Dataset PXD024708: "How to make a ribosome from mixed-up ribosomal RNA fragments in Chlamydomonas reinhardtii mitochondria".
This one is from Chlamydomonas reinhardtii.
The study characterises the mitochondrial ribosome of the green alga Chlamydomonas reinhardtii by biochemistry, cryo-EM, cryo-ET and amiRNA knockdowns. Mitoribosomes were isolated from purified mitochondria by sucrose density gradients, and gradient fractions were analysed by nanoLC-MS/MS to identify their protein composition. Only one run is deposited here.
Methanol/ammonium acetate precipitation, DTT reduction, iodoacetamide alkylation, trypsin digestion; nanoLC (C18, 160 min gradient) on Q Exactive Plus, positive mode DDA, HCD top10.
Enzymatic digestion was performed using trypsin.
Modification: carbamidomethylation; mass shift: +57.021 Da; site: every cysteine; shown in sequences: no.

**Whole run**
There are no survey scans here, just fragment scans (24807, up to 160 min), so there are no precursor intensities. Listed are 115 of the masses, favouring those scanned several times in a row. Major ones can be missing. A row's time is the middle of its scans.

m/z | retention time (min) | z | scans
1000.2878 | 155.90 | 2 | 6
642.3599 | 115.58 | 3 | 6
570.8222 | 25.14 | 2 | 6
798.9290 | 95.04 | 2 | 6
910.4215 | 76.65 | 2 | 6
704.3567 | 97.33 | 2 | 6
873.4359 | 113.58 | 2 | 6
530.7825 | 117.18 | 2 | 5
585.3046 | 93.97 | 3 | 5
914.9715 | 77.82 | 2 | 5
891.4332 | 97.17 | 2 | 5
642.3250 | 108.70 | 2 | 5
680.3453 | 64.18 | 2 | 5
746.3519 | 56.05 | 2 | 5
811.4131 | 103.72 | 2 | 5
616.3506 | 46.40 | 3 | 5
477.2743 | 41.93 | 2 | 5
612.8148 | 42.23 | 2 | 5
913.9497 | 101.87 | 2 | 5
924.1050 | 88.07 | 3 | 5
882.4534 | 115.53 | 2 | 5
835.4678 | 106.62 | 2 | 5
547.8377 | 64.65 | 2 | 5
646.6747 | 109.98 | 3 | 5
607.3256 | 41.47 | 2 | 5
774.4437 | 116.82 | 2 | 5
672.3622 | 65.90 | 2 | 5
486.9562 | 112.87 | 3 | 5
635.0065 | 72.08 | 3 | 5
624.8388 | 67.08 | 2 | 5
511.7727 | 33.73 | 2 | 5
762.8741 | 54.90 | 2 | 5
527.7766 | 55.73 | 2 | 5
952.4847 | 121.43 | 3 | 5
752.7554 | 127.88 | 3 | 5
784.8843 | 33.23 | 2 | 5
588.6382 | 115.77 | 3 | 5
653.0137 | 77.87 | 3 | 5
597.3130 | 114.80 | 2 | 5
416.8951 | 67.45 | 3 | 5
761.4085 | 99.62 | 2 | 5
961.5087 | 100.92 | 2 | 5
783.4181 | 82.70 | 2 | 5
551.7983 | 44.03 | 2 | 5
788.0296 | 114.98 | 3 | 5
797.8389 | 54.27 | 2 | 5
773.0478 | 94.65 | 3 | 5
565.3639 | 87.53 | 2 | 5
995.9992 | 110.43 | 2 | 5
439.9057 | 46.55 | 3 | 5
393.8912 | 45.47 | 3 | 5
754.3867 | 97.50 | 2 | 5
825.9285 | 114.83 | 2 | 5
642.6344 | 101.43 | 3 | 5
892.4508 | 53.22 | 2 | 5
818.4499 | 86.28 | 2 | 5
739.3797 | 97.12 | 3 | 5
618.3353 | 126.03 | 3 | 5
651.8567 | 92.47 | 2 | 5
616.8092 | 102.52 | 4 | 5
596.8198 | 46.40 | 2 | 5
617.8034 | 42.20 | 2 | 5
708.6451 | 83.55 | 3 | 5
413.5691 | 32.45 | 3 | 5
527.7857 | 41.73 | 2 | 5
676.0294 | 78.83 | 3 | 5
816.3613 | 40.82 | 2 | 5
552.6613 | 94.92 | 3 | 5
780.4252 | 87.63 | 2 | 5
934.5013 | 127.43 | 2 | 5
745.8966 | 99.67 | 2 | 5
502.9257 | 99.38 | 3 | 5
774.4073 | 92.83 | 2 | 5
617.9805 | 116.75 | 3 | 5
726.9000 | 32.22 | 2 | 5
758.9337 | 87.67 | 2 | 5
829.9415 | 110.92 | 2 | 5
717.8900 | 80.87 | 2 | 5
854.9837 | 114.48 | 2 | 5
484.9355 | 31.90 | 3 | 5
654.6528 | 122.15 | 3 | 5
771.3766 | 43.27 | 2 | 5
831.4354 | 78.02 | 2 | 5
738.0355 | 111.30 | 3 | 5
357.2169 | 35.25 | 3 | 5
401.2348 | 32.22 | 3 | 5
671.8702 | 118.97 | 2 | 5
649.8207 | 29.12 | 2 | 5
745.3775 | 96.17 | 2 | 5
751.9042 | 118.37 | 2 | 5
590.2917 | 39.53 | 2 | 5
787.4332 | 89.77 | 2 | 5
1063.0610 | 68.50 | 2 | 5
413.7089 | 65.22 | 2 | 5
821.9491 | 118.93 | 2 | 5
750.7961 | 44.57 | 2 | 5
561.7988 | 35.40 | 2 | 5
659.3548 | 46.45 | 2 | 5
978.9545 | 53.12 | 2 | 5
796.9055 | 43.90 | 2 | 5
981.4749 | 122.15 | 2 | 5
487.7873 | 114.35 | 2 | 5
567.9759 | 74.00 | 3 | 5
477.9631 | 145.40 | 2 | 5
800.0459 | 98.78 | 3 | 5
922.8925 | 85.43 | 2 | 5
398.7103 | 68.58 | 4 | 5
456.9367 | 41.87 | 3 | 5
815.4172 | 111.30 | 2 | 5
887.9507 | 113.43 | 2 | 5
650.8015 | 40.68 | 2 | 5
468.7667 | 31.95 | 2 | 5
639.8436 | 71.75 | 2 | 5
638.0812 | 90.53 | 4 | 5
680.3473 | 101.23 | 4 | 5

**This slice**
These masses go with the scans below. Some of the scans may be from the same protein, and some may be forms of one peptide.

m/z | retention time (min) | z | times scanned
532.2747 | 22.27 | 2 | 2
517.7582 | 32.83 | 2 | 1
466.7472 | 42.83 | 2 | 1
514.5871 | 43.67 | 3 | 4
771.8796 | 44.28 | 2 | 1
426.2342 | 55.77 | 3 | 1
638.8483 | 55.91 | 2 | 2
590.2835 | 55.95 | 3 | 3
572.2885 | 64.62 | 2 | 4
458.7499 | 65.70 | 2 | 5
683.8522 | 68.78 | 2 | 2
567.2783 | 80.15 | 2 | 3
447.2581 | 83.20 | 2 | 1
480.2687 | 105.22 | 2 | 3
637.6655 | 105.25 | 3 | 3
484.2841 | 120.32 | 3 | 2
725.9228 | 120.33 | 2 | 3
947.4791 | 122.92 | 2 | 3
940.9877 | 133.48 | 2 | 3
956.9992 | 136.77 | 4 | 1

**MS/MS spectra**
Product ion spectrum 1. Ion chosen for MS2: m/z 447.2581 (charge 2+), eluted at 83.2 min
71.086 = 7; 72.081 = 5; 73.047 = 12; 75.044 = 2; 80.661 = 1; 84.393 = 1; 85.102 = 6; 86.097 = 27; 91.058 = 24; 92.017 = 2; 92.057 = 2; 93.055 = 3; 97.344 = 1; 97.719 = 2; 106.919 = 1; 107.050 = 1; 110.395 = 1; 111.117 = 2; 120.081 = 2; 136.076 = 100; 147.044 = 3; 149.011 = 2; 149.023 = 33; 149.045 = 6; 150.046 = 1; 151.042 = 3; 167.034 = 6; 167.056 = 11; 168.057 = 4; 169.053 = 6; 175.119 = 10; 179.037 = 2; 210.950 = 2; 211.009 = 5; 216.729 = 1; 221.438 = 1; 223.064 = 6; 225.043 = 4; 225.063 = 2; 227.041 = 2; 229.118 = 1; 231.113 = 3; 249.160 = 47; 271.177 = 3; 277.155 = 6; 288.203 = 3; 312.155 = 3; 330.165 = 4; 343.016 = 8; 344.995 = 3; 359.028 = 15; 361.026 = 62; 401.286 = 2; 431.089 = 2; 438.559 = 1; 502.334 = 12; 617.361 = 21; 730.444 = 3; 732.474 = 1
Candidate peptides: {"YLDTLIR": "99%"}
Fragment ions: immonium L/I (86.097), immonium Y (136.076), y1 (175.119), internal-LD (229.118), a2 (249.160), y2-NH3 (271.177), b2 (277.155), y2 (288.203), internal-LDT-H2O (312.155), internal-LDT (330.165), y3 (401.286), y4 (502.334), y5 (617.361), y6 (730.444)

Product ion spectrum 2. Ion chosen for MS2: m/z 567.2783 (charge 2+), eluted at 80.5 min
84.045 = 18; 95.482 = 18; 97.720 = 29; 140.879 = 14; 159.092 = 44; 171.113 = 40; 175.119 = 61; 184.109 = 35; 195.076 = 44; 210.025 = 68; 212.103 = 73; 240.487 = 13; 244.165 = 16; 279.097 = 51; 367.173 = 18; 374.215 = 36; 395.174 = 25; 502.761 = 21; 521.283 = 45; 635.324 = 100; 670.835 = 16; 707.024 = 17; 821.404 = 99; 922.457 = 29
Candidate peptides: {"NPTWNFAQR": "99%"}
Fragment ions: immonium Q-NH3 (84.045), immonium W (159.092), y1 (175.119), a2 (184.109), b2-NH3 (195.076), b2 (212.103), y3 (374.215), y4 (521.283), y5 (635.324), y6 (821.404), y7 (922.457)

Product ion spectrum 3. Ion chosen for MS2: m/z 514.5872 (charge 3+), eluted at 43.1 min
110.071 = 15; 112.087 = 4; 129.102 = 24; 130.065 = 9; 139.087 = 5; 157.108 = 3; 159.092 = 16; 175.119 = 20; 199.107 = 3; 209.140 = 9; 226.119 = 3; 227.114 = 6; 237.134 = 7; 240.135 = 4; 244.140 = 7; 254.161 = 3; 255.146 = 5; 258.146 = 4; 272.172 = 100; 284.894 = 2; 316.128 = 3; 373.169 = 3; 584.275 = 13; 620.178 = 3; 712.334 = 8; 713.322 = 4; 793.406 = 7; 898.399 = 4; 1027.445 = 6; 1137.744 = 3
Candidate peptides: {"SRPAGDQWEKDPR": "99%"}
Fragment ions: immonium R-NH3 (112.087), y1-H2O (157.108), immonium W (159.092), y1 (175.119), b5-H2O++ (226.119), b2-NH3 (227.114), b2 (244.140), y2-H2O (254.161), y2-NH3 (255.146), y4++ (258.146), y2 (272.172), internal-WE (316.128), internal-EKD (373.169), b6 (584.275), b7 (712.334), b8 (898.399), b9 (1027.445)

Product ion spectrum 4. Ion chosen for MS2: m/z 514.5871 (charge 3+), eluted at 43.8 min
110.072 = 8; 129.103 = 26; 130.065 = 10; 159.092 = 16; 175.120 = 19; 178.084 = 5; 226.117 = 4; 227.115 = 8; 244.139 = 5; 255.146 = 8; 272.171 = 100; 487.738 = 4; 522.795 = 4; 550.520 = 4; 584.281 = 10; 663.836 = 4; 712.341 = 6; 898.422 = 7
The same precursor as scan 3. The peaks in common include scan 3's b2, b6, b7, y1 and y2.
Candidate peptides: {"SRPAGDQWEKDPR": "99%"}
Fragment ions: immonium W (159.092), y1 (175.120), internal-PAG (226.117), b2-NH3 (227.115), b2 (244.139), y2-NH3 (255.146), y2 (272.171), b6 (584.281), b7 (712.341), b8 (898.422)

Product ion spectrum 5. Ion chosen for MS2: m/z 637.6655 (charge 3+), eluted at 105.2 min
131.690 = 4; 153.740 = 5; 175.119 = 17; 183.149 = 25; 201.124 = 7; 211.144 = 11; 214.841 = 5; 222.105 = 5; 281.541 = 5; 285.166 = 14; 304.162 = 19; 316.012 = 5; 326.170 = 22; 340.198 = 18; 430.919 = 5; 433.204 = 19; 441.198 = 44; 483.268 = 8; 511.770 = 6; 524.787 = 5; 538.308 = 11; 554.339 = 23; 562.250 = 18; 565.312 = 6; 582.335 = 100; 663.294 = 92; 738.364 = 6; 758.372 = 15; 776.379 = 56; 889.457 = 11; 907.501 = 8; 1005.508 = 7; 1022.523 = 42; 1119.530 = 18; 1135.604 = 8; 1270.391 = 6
Candidate peptides: {"QRPTVPIDDLLTEEER": "99%"}
Fragment ions: y1 (175.119), internal-PI-CO (183.149), internal-TV (201.124), internal-PI (211.144), b2 (285.166), y2 (304.162), internal-PID (326.170), b6++ (340.198), y3 (433.204), internal-PIDD (441.198), b4 (483.268), b9++ (511.770), a5 (554.339), y4 (562.250), b5-NH3 (565.312), b5 (582.335), y5 (663.294), y6-H2O (758.372), y6 (776.379), y7 (889.457), b8 (907.501), b9-NH3 (1005.508), b9 (1022.523), b10 (1135.604)

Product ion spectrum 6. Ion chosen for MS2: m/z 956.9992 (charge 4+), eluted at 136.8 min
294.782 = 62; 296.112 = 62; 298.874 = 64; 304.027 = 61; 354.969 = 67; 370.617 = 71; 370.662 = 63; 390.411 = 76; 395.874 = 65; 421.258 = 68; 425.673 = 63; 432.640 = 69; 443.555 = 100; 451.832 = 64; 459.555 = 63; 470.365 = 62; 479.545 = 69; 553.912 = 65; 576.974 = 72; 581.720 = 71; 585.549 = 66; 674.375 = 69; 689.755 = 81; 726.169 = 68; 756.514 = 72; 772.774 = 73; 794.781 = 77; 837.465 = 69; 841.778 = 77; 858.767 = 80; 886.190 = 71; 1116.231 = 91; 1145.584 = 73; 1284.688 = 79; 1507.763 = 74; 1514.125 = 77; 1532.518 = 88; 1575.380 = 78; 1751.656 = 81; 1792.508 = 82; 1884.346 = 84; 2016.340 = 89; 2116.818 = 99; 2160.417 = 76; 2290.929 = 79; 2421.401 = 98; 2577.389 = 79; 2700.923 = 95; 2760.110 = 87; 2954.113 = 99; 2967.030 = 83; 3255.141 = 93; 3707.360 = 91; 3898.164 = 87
Candidate peptides: unknown

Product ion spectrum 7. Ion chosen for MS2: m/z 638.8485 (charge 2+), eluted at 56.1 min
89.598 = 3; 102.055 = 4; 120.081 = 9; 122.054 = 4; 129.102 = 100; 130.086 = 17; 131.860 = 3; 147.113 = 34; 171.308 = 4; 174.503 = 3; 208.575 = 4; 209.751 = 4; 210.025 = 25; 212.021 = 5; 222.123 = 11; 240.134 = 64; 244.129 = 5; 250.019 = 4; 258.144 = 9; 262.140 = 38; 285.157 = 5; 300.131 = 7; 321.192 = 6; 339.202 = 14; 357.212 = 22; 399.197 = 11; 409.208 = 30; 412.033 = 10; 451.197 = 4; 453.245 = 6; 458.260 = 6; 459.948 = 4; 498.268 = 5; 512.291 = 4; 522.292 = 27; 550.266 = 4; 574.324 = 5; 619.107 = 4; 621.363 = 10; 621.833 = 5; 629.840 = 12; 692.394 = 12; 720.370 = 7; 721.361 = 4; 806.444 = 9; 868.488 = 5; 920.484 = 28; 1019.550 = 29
Candidate peptides: {"EKVNNAVLFDK": "99%"}
Fragment ions: a1 (102.055), immonium F (120.081), y1-H2O (129.102), y1-NH3 (130.086), y1 (147.113), b2-H2O (240.134), y2-H2O (244.129), b2 (258.144), y2 (262.140), internal-NAV (285.157), internal-NNA (300.131), b3-H2O (339.202), b3 (357.212), internal-VNNA (399.197), y3 (409.208), b4-H2O (453.245), y4 (522.292), y10++ (574.324), y5 (621.363), parent-H2O++ (629.840), y6 (692.394), y7 (806.444), b8 (868.488), y8 (920.484), y9 (1019.550)

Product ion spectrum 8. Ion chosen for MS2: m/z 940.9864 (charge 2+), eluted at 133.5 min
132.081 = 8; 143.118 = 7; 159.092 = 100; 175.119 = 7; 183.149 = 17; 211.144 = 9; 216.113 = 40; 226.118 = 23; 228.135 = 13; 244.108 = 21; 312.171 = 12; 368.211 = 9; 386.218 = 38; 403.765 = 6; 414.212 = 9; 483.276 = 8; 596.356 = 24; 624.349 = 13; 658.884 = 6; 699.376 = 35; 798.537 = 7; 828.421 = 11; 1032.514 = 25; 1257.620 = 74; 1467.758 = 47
Candidate peptides: {"GLGWPLPQGFEPANLER": "90%"}
Fragment ions: a2 (143.118), immonium W (159.092), y1 (175.119), internal-PL-CO (183.149), internal-PL (211.144), internal-GW-CO (216.113), internal-PQ (226.118), b3 (228.135), internal-GW (244.108), a4 (386.218), b4 (414.212), a6 (596.356), b6 (624.349), y6 (699.376), y7 (828.421), y9 (1032.514), y11 (1257.620), y13 (1467.758)

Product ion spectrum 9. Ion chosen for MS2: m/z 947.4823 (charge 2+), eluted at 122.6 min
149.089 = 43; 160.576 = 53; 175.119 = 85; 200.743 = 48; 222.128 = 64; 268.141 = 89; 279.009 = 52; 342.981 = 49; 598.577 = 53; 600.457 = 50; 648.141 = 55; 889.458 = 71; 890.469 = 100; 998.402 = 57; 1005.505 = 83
Compared with scan 5, the neutral mass is about 17.02 Da lighter. Recurring here: that scan's y1 and y7. Shifted by that mass: scan 5's b2 to 268.141, b8 to 890.469, b9 to 1005.505.
Candidate peptides: {"[-17.0265]-QRPTVPIDDLLTEEER": "90%"}
Fragment ions: y1 (175.119), b2 (268.141), y7 (889.458), b8 (890.469), b9 (1005.505)

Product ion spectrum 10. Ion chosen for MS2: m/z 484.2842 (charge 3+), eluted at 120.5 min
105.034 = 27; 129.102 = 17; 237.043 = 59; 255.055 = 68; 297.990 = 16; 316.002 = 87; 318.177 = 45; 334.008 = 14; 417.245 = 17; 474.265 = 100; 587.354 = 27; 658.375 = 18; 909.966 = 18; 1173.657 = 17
Candidate peptides: {"LGPLAGAAAAALGVGGGK": "60%"}
Fragment ions: y1-H2O (129.102), y4 (318.177), y5 (417.245), y6 (474.265), y7 (587.354)

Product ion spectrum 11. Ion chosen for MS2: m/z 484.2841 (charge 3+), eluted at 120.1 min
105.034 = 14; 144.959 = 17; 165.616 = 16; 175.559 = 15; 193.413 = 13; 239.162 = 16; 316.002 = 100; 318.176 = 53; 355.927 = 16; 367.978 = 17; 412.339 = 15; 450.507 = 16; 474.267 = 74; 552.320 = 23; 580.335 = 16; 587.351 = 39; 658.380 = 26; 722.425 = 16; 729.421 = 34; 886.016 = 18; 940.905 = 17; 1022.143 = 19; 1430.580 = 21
Candidate peptides: {"LGPLAGAAAAALGVGGGK": "90%"}
Fragment ions: y4 (318.176), y6 (474.267), b7 (580.335), y7 (587.351), y8 (658.380), b9 (722.425), y9 (729.421)

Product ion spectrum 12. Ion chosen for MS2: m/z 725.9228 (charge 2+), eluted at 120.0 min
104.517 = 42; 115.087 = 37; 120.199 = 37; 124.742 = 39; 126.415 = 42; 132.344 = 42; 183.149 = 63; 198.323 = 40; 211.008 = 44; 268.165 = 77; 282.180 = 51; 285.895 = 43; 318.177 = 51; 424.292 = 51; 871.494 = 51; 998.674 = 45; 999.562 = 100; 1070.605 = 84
Candidate peptides: {"LGPLAGAAAAALGVGGGK": "90%"}
Fragment ions: b3 (268.165), internal-PLA (282.180), y4 (318.177), y11 (871.494), y13 (999.562), y14 (1070.605)

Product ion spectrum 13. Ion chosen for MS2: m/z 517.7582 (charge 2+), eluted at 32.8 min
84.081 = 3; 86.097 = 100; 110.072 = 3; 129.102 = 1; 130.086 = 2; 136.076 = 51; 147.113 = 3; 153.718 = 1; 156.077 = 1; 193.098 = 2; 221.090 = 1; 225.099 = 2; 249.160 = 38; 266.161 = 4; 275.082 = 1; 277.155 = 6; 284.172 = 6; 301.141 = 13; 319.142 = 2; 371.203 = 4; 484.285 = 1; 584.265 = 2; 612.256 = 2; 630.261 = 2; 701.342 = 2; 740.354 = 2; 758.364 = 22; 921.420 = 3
Candidate peptides: {"IYGGCLSHK": "99%"}
Fragment ions: immonium K-NH3 (84.081), immonium L/I (86.097), immonium H (110.072), y1-H2O (129.102), y1-NH3 (130.086), immonium Y (136.076), y1 (147.113), internal-YG-CO (193.098), internal-YG (221.090), internal-SH (225.099), a2 (249.160), y2-H2O (266.161), internal-GGC (275.082), b2 (277.155), y2 (284.172), y3 (371.203), y4 (484.285), y6 (701.342), y7-H2O (740.354), y7 (758.364), y8 (921.420)

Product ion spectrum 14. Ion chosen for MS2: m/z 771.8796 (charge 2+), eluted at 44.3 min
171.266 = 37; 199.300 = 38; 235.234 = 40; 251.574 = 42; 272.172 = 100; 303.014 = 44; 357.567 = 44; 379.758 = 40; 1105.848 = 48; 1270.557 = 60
Candidate peptides: no confident match

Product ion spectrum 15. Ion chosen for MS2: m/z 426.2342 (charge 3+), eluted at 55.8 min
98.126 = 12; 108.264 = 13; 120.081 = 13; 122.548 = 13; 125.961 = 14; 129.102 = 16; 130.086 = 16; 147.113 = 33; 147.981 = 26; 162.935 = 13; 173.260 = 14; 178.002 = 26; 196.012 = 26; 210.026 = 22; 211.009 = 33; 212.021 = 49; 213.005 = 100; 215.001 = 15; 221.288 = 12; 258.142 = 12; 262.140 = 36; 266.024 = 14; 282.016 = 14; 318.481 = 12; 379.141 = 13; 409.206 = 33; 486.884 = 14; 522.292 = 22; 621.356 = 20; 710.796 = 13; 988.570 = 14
Same neutral mass as scan 7, in a different charge state and at about the same time. The peaks in common include scan 7's b2, y1, y2, y3, y4 and y5.
Candidate peptides: {"EKVNNAVLFDK": "99%"}
Fragment ions: immonium F (120.081), y1-H2O (129.102), y1-NH3 (130.086), y1 (147.113), b2 (258.142), y2 (262.140), y3 (409.206), y4 (522.292), y5 (621.356)

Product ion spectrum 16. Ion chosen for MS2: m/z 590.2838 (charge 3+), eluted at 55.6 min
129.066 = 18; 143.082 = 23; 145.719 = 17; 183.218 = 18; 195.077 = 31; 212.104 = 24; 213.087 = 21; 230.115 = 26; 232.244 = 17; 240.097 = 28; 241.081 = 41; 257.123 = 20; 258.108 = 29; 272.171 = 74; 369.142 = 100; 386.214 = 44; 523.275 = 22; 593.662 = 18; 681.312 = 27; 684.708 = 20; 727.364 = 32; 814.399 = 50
Candidate peptides: {"QEQLEAAGQSGFHNPR": "90%"}
Fragment ions: internal-AG (129.066), internal-AA (143.082), internal-NP (212.104), a2 (230.115), b2-H2O (240.097), b2-NH3 (241.081), internal-AGQ (257.123), b2 (258.108), y2 (272.171), b3-NH3 (369.142), y3 (386.214), y4 (523.275), b6-H2O (681.312), y6 (727.364), y7 (814.399)

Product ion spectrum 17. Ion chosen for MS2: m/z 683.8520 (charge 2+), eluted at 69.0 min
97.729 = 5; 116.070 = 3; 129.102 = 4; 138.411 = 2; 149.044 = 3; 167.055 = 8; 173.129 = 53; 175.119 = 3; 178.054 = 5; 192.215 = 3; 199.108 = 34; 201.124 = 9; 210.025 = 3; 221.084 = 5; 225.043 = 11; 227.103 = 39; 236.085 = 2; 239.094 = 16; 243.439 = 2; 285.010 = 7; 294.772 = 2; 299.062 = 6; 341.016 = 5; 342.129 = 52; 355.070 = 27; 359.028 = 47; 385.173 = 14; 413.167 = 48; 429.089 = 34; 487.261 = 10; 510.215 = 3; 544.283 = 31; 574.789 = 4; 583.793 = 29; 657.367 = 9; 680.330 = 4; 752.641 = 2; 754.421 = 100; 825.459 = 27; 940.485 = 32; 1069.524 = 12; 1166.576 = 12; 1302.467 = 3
Candidate peptides: {"SIPEDAPLGPQSR": "99%"}
Fragment ions: a2 (173.129), y1 (175.119), internal-PE-CO (199.108), b2 (201.124), internal-PE (227.103), internal-PED (342.129), internal-PEDA (413.167), y4 (487.261), internal-PEDAP (510.215), y5 (544.283), y11-H2O++ (574.789), y11++ (583.793), y6 (657.367), y7 (754.421), y8 (825.459), y9 (940.485), y10 (1069.524), y11 (1166.576)

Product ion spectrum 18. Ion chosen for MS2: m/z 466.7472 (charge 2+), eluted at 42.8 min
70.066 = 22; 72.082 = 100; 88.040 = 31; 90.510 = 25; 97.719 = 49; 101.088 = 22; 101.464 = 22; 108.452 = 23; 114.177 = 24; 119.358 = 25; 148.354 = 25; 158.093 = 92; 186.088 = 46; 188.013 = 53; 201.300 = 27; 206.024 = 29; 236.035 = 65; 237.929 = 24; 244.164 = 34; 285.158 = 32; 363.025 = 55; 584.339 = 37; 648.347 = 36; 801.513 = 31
Candidate peptides: {"NAVSGM[+15.9949]LPK": "90%"}
Fragment ions: immonium P (70.066), immonium V (72.082), a2 (158.093), b2 (186.088), y2 (244.164), b3 (285.158), y6-CH4SO (584.339), y6 (648.347)

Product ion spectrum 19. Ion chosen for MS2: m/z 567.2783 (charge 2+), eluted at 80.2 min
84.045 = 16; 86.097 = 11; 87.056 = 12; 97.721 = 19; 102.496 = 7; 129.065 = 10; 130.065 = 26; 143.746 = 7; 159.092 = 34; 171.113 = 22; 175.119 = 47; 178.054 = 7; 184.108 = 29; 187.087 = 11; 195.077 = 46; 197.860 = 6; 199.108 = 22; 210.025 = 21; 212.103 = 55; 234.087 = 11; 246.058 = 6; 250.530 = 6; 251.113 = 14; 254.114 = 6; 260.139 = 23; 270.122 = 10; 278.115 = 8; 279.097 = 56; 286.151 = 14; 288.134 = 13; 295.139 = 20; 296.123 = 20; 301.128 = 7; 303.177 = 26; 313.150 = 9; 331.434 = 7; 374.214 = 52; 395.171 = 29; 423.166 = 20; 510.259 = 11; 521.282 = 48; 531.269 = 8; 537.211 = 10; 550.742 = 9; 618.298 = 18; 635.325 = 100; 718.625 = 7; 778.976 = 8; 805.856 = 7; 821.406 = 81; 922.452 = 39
The same precursor as scan 2 and at about the same time. Shared peaks include that scan's b2, y1, y3, y4, y5, y6 and y7.
Candidate peptides: {"NPTWNFAQR": "99%"}
Fragment ions: immonium Q-NH3 (84.045), a1 (87.056), immonium W (159.092), internal-PT-CO (171.113), y1 (175.119), a2 (184.108), b2-NH3 (195.077), internal-PT (199.108), b2 (212.103), internal-TW-CO (260.139), internal-TW-H2O (270.122), y2-NH3 (286.151), internal-TW (288.134), b3-H2O (295.139), b3-NH3 (296.123), internal-WN (301.128), y2 (303.177), b3 (313.150), y3 (374.214), y8++ (510.259), y4 (521.282), y5-NH3 (618.298), y5 (635.325), y6 (821.406), y7 (922.452)

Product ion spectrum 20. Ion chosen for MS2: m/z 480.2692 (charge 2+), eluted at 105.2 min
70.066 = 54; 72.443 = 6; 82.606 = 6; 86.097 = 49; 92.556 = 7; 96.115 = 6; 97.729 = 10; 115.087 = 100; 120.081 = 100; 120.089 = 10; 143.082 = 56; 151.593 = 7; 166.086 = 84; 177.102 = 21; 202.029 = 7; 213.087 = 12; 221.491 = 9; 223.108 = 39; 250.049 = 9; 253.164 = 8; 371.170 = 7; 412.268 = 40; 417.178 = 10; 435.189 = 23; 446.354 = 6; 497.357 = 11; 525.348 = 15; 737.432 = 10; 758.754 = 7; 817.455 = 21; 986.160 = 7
Candidate peptides: {"AALRIPDGF": "99%"}
Fragment ions: immonium P (70.066), immonium L/I (86.097), a2 (115.087), immonium F (120.081), b2 (143.082), y1 (166.086), internal-PD (213.087), y2 (223.108), b4 (412.268), y4-H2O (417.178), y4 (435.189), a5 (497.357), b5 (525.348), b7 (737.432), y7 (817.455)

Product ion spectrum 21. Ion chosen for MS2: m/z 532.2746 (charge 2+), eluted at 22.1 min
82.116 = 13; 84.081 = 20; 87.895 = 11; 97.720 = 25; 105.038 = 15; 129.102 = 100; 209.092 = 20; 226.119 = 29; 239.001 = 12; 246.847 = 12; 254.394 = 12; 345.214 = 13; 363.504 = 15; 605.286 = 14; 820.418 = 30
Candidate peptides: {"DKPTYNPTK": "85%"}
Fragment ions: immonium K-NH3 (84.081), y1-H2O (129.102), b2-H2O (226.119), y3 (345.214), b5 (605.286), y7 (820.418)

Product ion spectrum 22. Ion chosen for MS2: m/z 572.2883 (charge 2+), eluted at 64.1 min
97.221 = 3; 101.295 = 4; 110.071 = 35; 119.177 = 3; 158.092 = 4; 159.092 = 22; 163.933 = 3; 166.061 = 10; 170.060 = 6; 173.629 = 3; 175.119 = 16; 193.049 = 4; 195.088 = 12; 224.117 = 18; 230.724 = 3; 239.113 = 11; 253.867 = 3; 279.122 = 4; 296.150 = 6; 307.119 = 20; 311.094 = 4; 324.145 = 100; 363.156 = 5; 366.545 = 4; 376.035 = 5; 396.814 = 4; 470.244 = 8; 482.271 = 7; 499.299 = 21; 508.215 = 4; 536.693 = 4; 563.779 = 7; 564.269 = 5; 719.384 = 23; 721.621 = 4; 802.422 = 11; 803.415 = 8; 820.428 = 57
Candidate peptides: {"WHTGYPGGLR": "90%"}
Fragment ions: immonium H (110.071), y1-NH3 (158.092), immonium W (159.092), y1 (175.119), internal-HT (239.113), a2 (296.150), b2 (324.145), y9-H2O++ (470.244), y5-NH3 (482.271), y5 (499.299), parent-NH3++ (563.779), y7 (719.384), y8-H2O (802.422), y8 (820.428)

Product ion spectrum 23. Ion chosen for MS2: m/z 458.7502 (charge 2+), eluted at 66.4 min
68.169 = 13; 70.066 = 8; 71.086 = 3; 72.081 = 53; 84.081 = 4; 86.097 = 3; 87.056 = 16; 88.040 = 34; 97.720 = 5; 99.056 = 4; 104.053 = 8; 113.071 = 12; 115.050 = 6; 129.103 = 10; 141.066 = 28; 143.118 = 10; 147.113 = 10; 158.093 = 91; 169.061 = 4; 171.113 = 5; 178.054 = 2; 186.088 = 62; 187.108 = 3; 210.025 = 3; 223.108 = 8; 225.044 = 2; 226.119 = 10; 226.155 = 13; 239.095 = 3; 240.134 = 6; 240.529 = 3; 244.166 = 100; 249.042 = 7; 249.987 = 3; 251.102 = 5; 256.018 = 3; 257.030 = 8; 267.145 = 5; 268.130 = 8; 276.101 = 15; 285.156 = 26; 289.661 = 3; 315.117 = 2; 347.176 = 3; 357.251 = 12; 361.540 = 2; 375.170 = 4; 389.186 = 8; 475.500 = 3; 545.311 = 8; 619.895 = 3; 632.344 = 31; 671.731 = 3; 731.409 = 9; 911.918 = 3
Compared with scan 18, the neutral mass is about 15.99 Da lighter. Recurring here: that scan's b2, b3 and y2. Moved by the same mass: scan 18's y6 to 632.344.
Candidate peptides: {"NAVSGMLPK": "99%"}
Fragment ions: immonium P (70.066), immonium V (72.081), immonium K-NH3 (84.081), immonium L/I (86.097), a1 (87.056), immonium M (104.053), y1-H2O (129.103), internal-AV-CO (143.118), y1 (147.113), a2 (158.093), b2-NH3 (169.061), internal-AV (171.113), b2 (186.088), internal-VS (187.108), y2-H2O (226.155), y2 (244.166), b3-H2O (267.145), b3-NH3 (268.130), internal-SGM (276.101), b3 (285.156), y3 (357.251), internal-VSGM (375.170), internal-SGML (389.186), y5 (545.311), y6 (632.344), y7 (731.409)

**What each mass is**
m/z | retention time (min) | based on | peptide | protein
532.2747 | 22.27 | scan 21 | DKPTYNPTK | Uncharacterized protein (A8J810)
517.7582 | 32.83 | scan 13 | IYGGCLSHK | Uncharacterized protein (A8J8P4)
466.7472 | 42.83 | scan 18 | NAVSGM[+15.9949]LPK | Uncharacterized protein (A8J810)
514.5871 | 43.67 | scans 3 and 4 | SRPAGDQWEKDPR | Uncharacterized protein (A8J810)
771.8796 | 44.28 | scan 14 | unlabelled | -
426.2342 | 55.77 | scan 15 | EKVNNAVLFDK | 40S ribosomal protein S25 (A8IZ36)
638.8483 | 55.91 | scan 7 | EKVNNAVLFDK | 40S ribosomal protein S25 (A8IZ36)
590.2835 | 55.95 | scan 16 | QEQLEAAGQSGFHNPR | Uncharacterized protein (A0A2K3DVI2)
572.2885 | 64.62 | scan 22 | WHTGYPGGLR | Uncharacterized protein (A8J810)
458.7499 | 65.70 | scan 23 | NAVSGMLPK | Uncharacterized protein (A8J810)
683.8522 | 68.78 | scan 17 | SIPEDAPLGPQSR | Uncharacterized protein (A0A2K3DVI2)
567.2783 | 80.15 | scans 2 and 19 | NPTWNFAQR | Uncharacterized protein (A0A2K3DVI2)
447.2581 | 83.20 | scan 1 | YLDTLIR | Uncharacterized protein (A0A2K3DVI2)
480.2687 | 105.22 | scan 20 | AALRIPDGF | Uncharacterized protein (A0A2K3DVI2)
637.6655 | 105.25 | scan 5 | QRPTVPIDDLLTEEER | Uncharacterized protein (A8J810)
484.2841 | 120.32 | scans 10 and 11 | LGPLAGAAAAALGVGGGK | Uncharacterized protein (A0A2K3DVI2)
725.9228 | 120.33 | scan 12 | LGPLAGAAAAALGVGGGK | Uncharacterized protein (A0A2K3DVI2)
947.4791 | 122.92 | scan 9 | [-17.0265]-QRPTVPIDDLLTEEER | Uncharacterized protein (A8J810)
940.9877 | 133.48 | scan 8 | GLGWPLPQGFEPANLER | Uncharacterized protein (A8J810)
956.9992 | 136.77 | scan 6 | unlabelled | -

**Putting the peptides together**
- Scans 1, 2, 11, 12, 16, 17, 19 and 20: 6 peptides of Uncharacterized protein (CHLRE_03g148300v5, A0A2K3DVI2). These scans cover residues 813-828, 841-853, 855-870, 912-929 and 952-960 of its 960 residues. Scan 10 may belong here too.
- Scans 3, 4, 5, 8, 9, 18, 21, 22 and 23: 6 peptides of Uncharacterized protein (CHLRE_09g405200v5, A8J810). These scans cover residues 49-57, 85-107, 112-120, 160-176 and 244-259 of its 277 residues.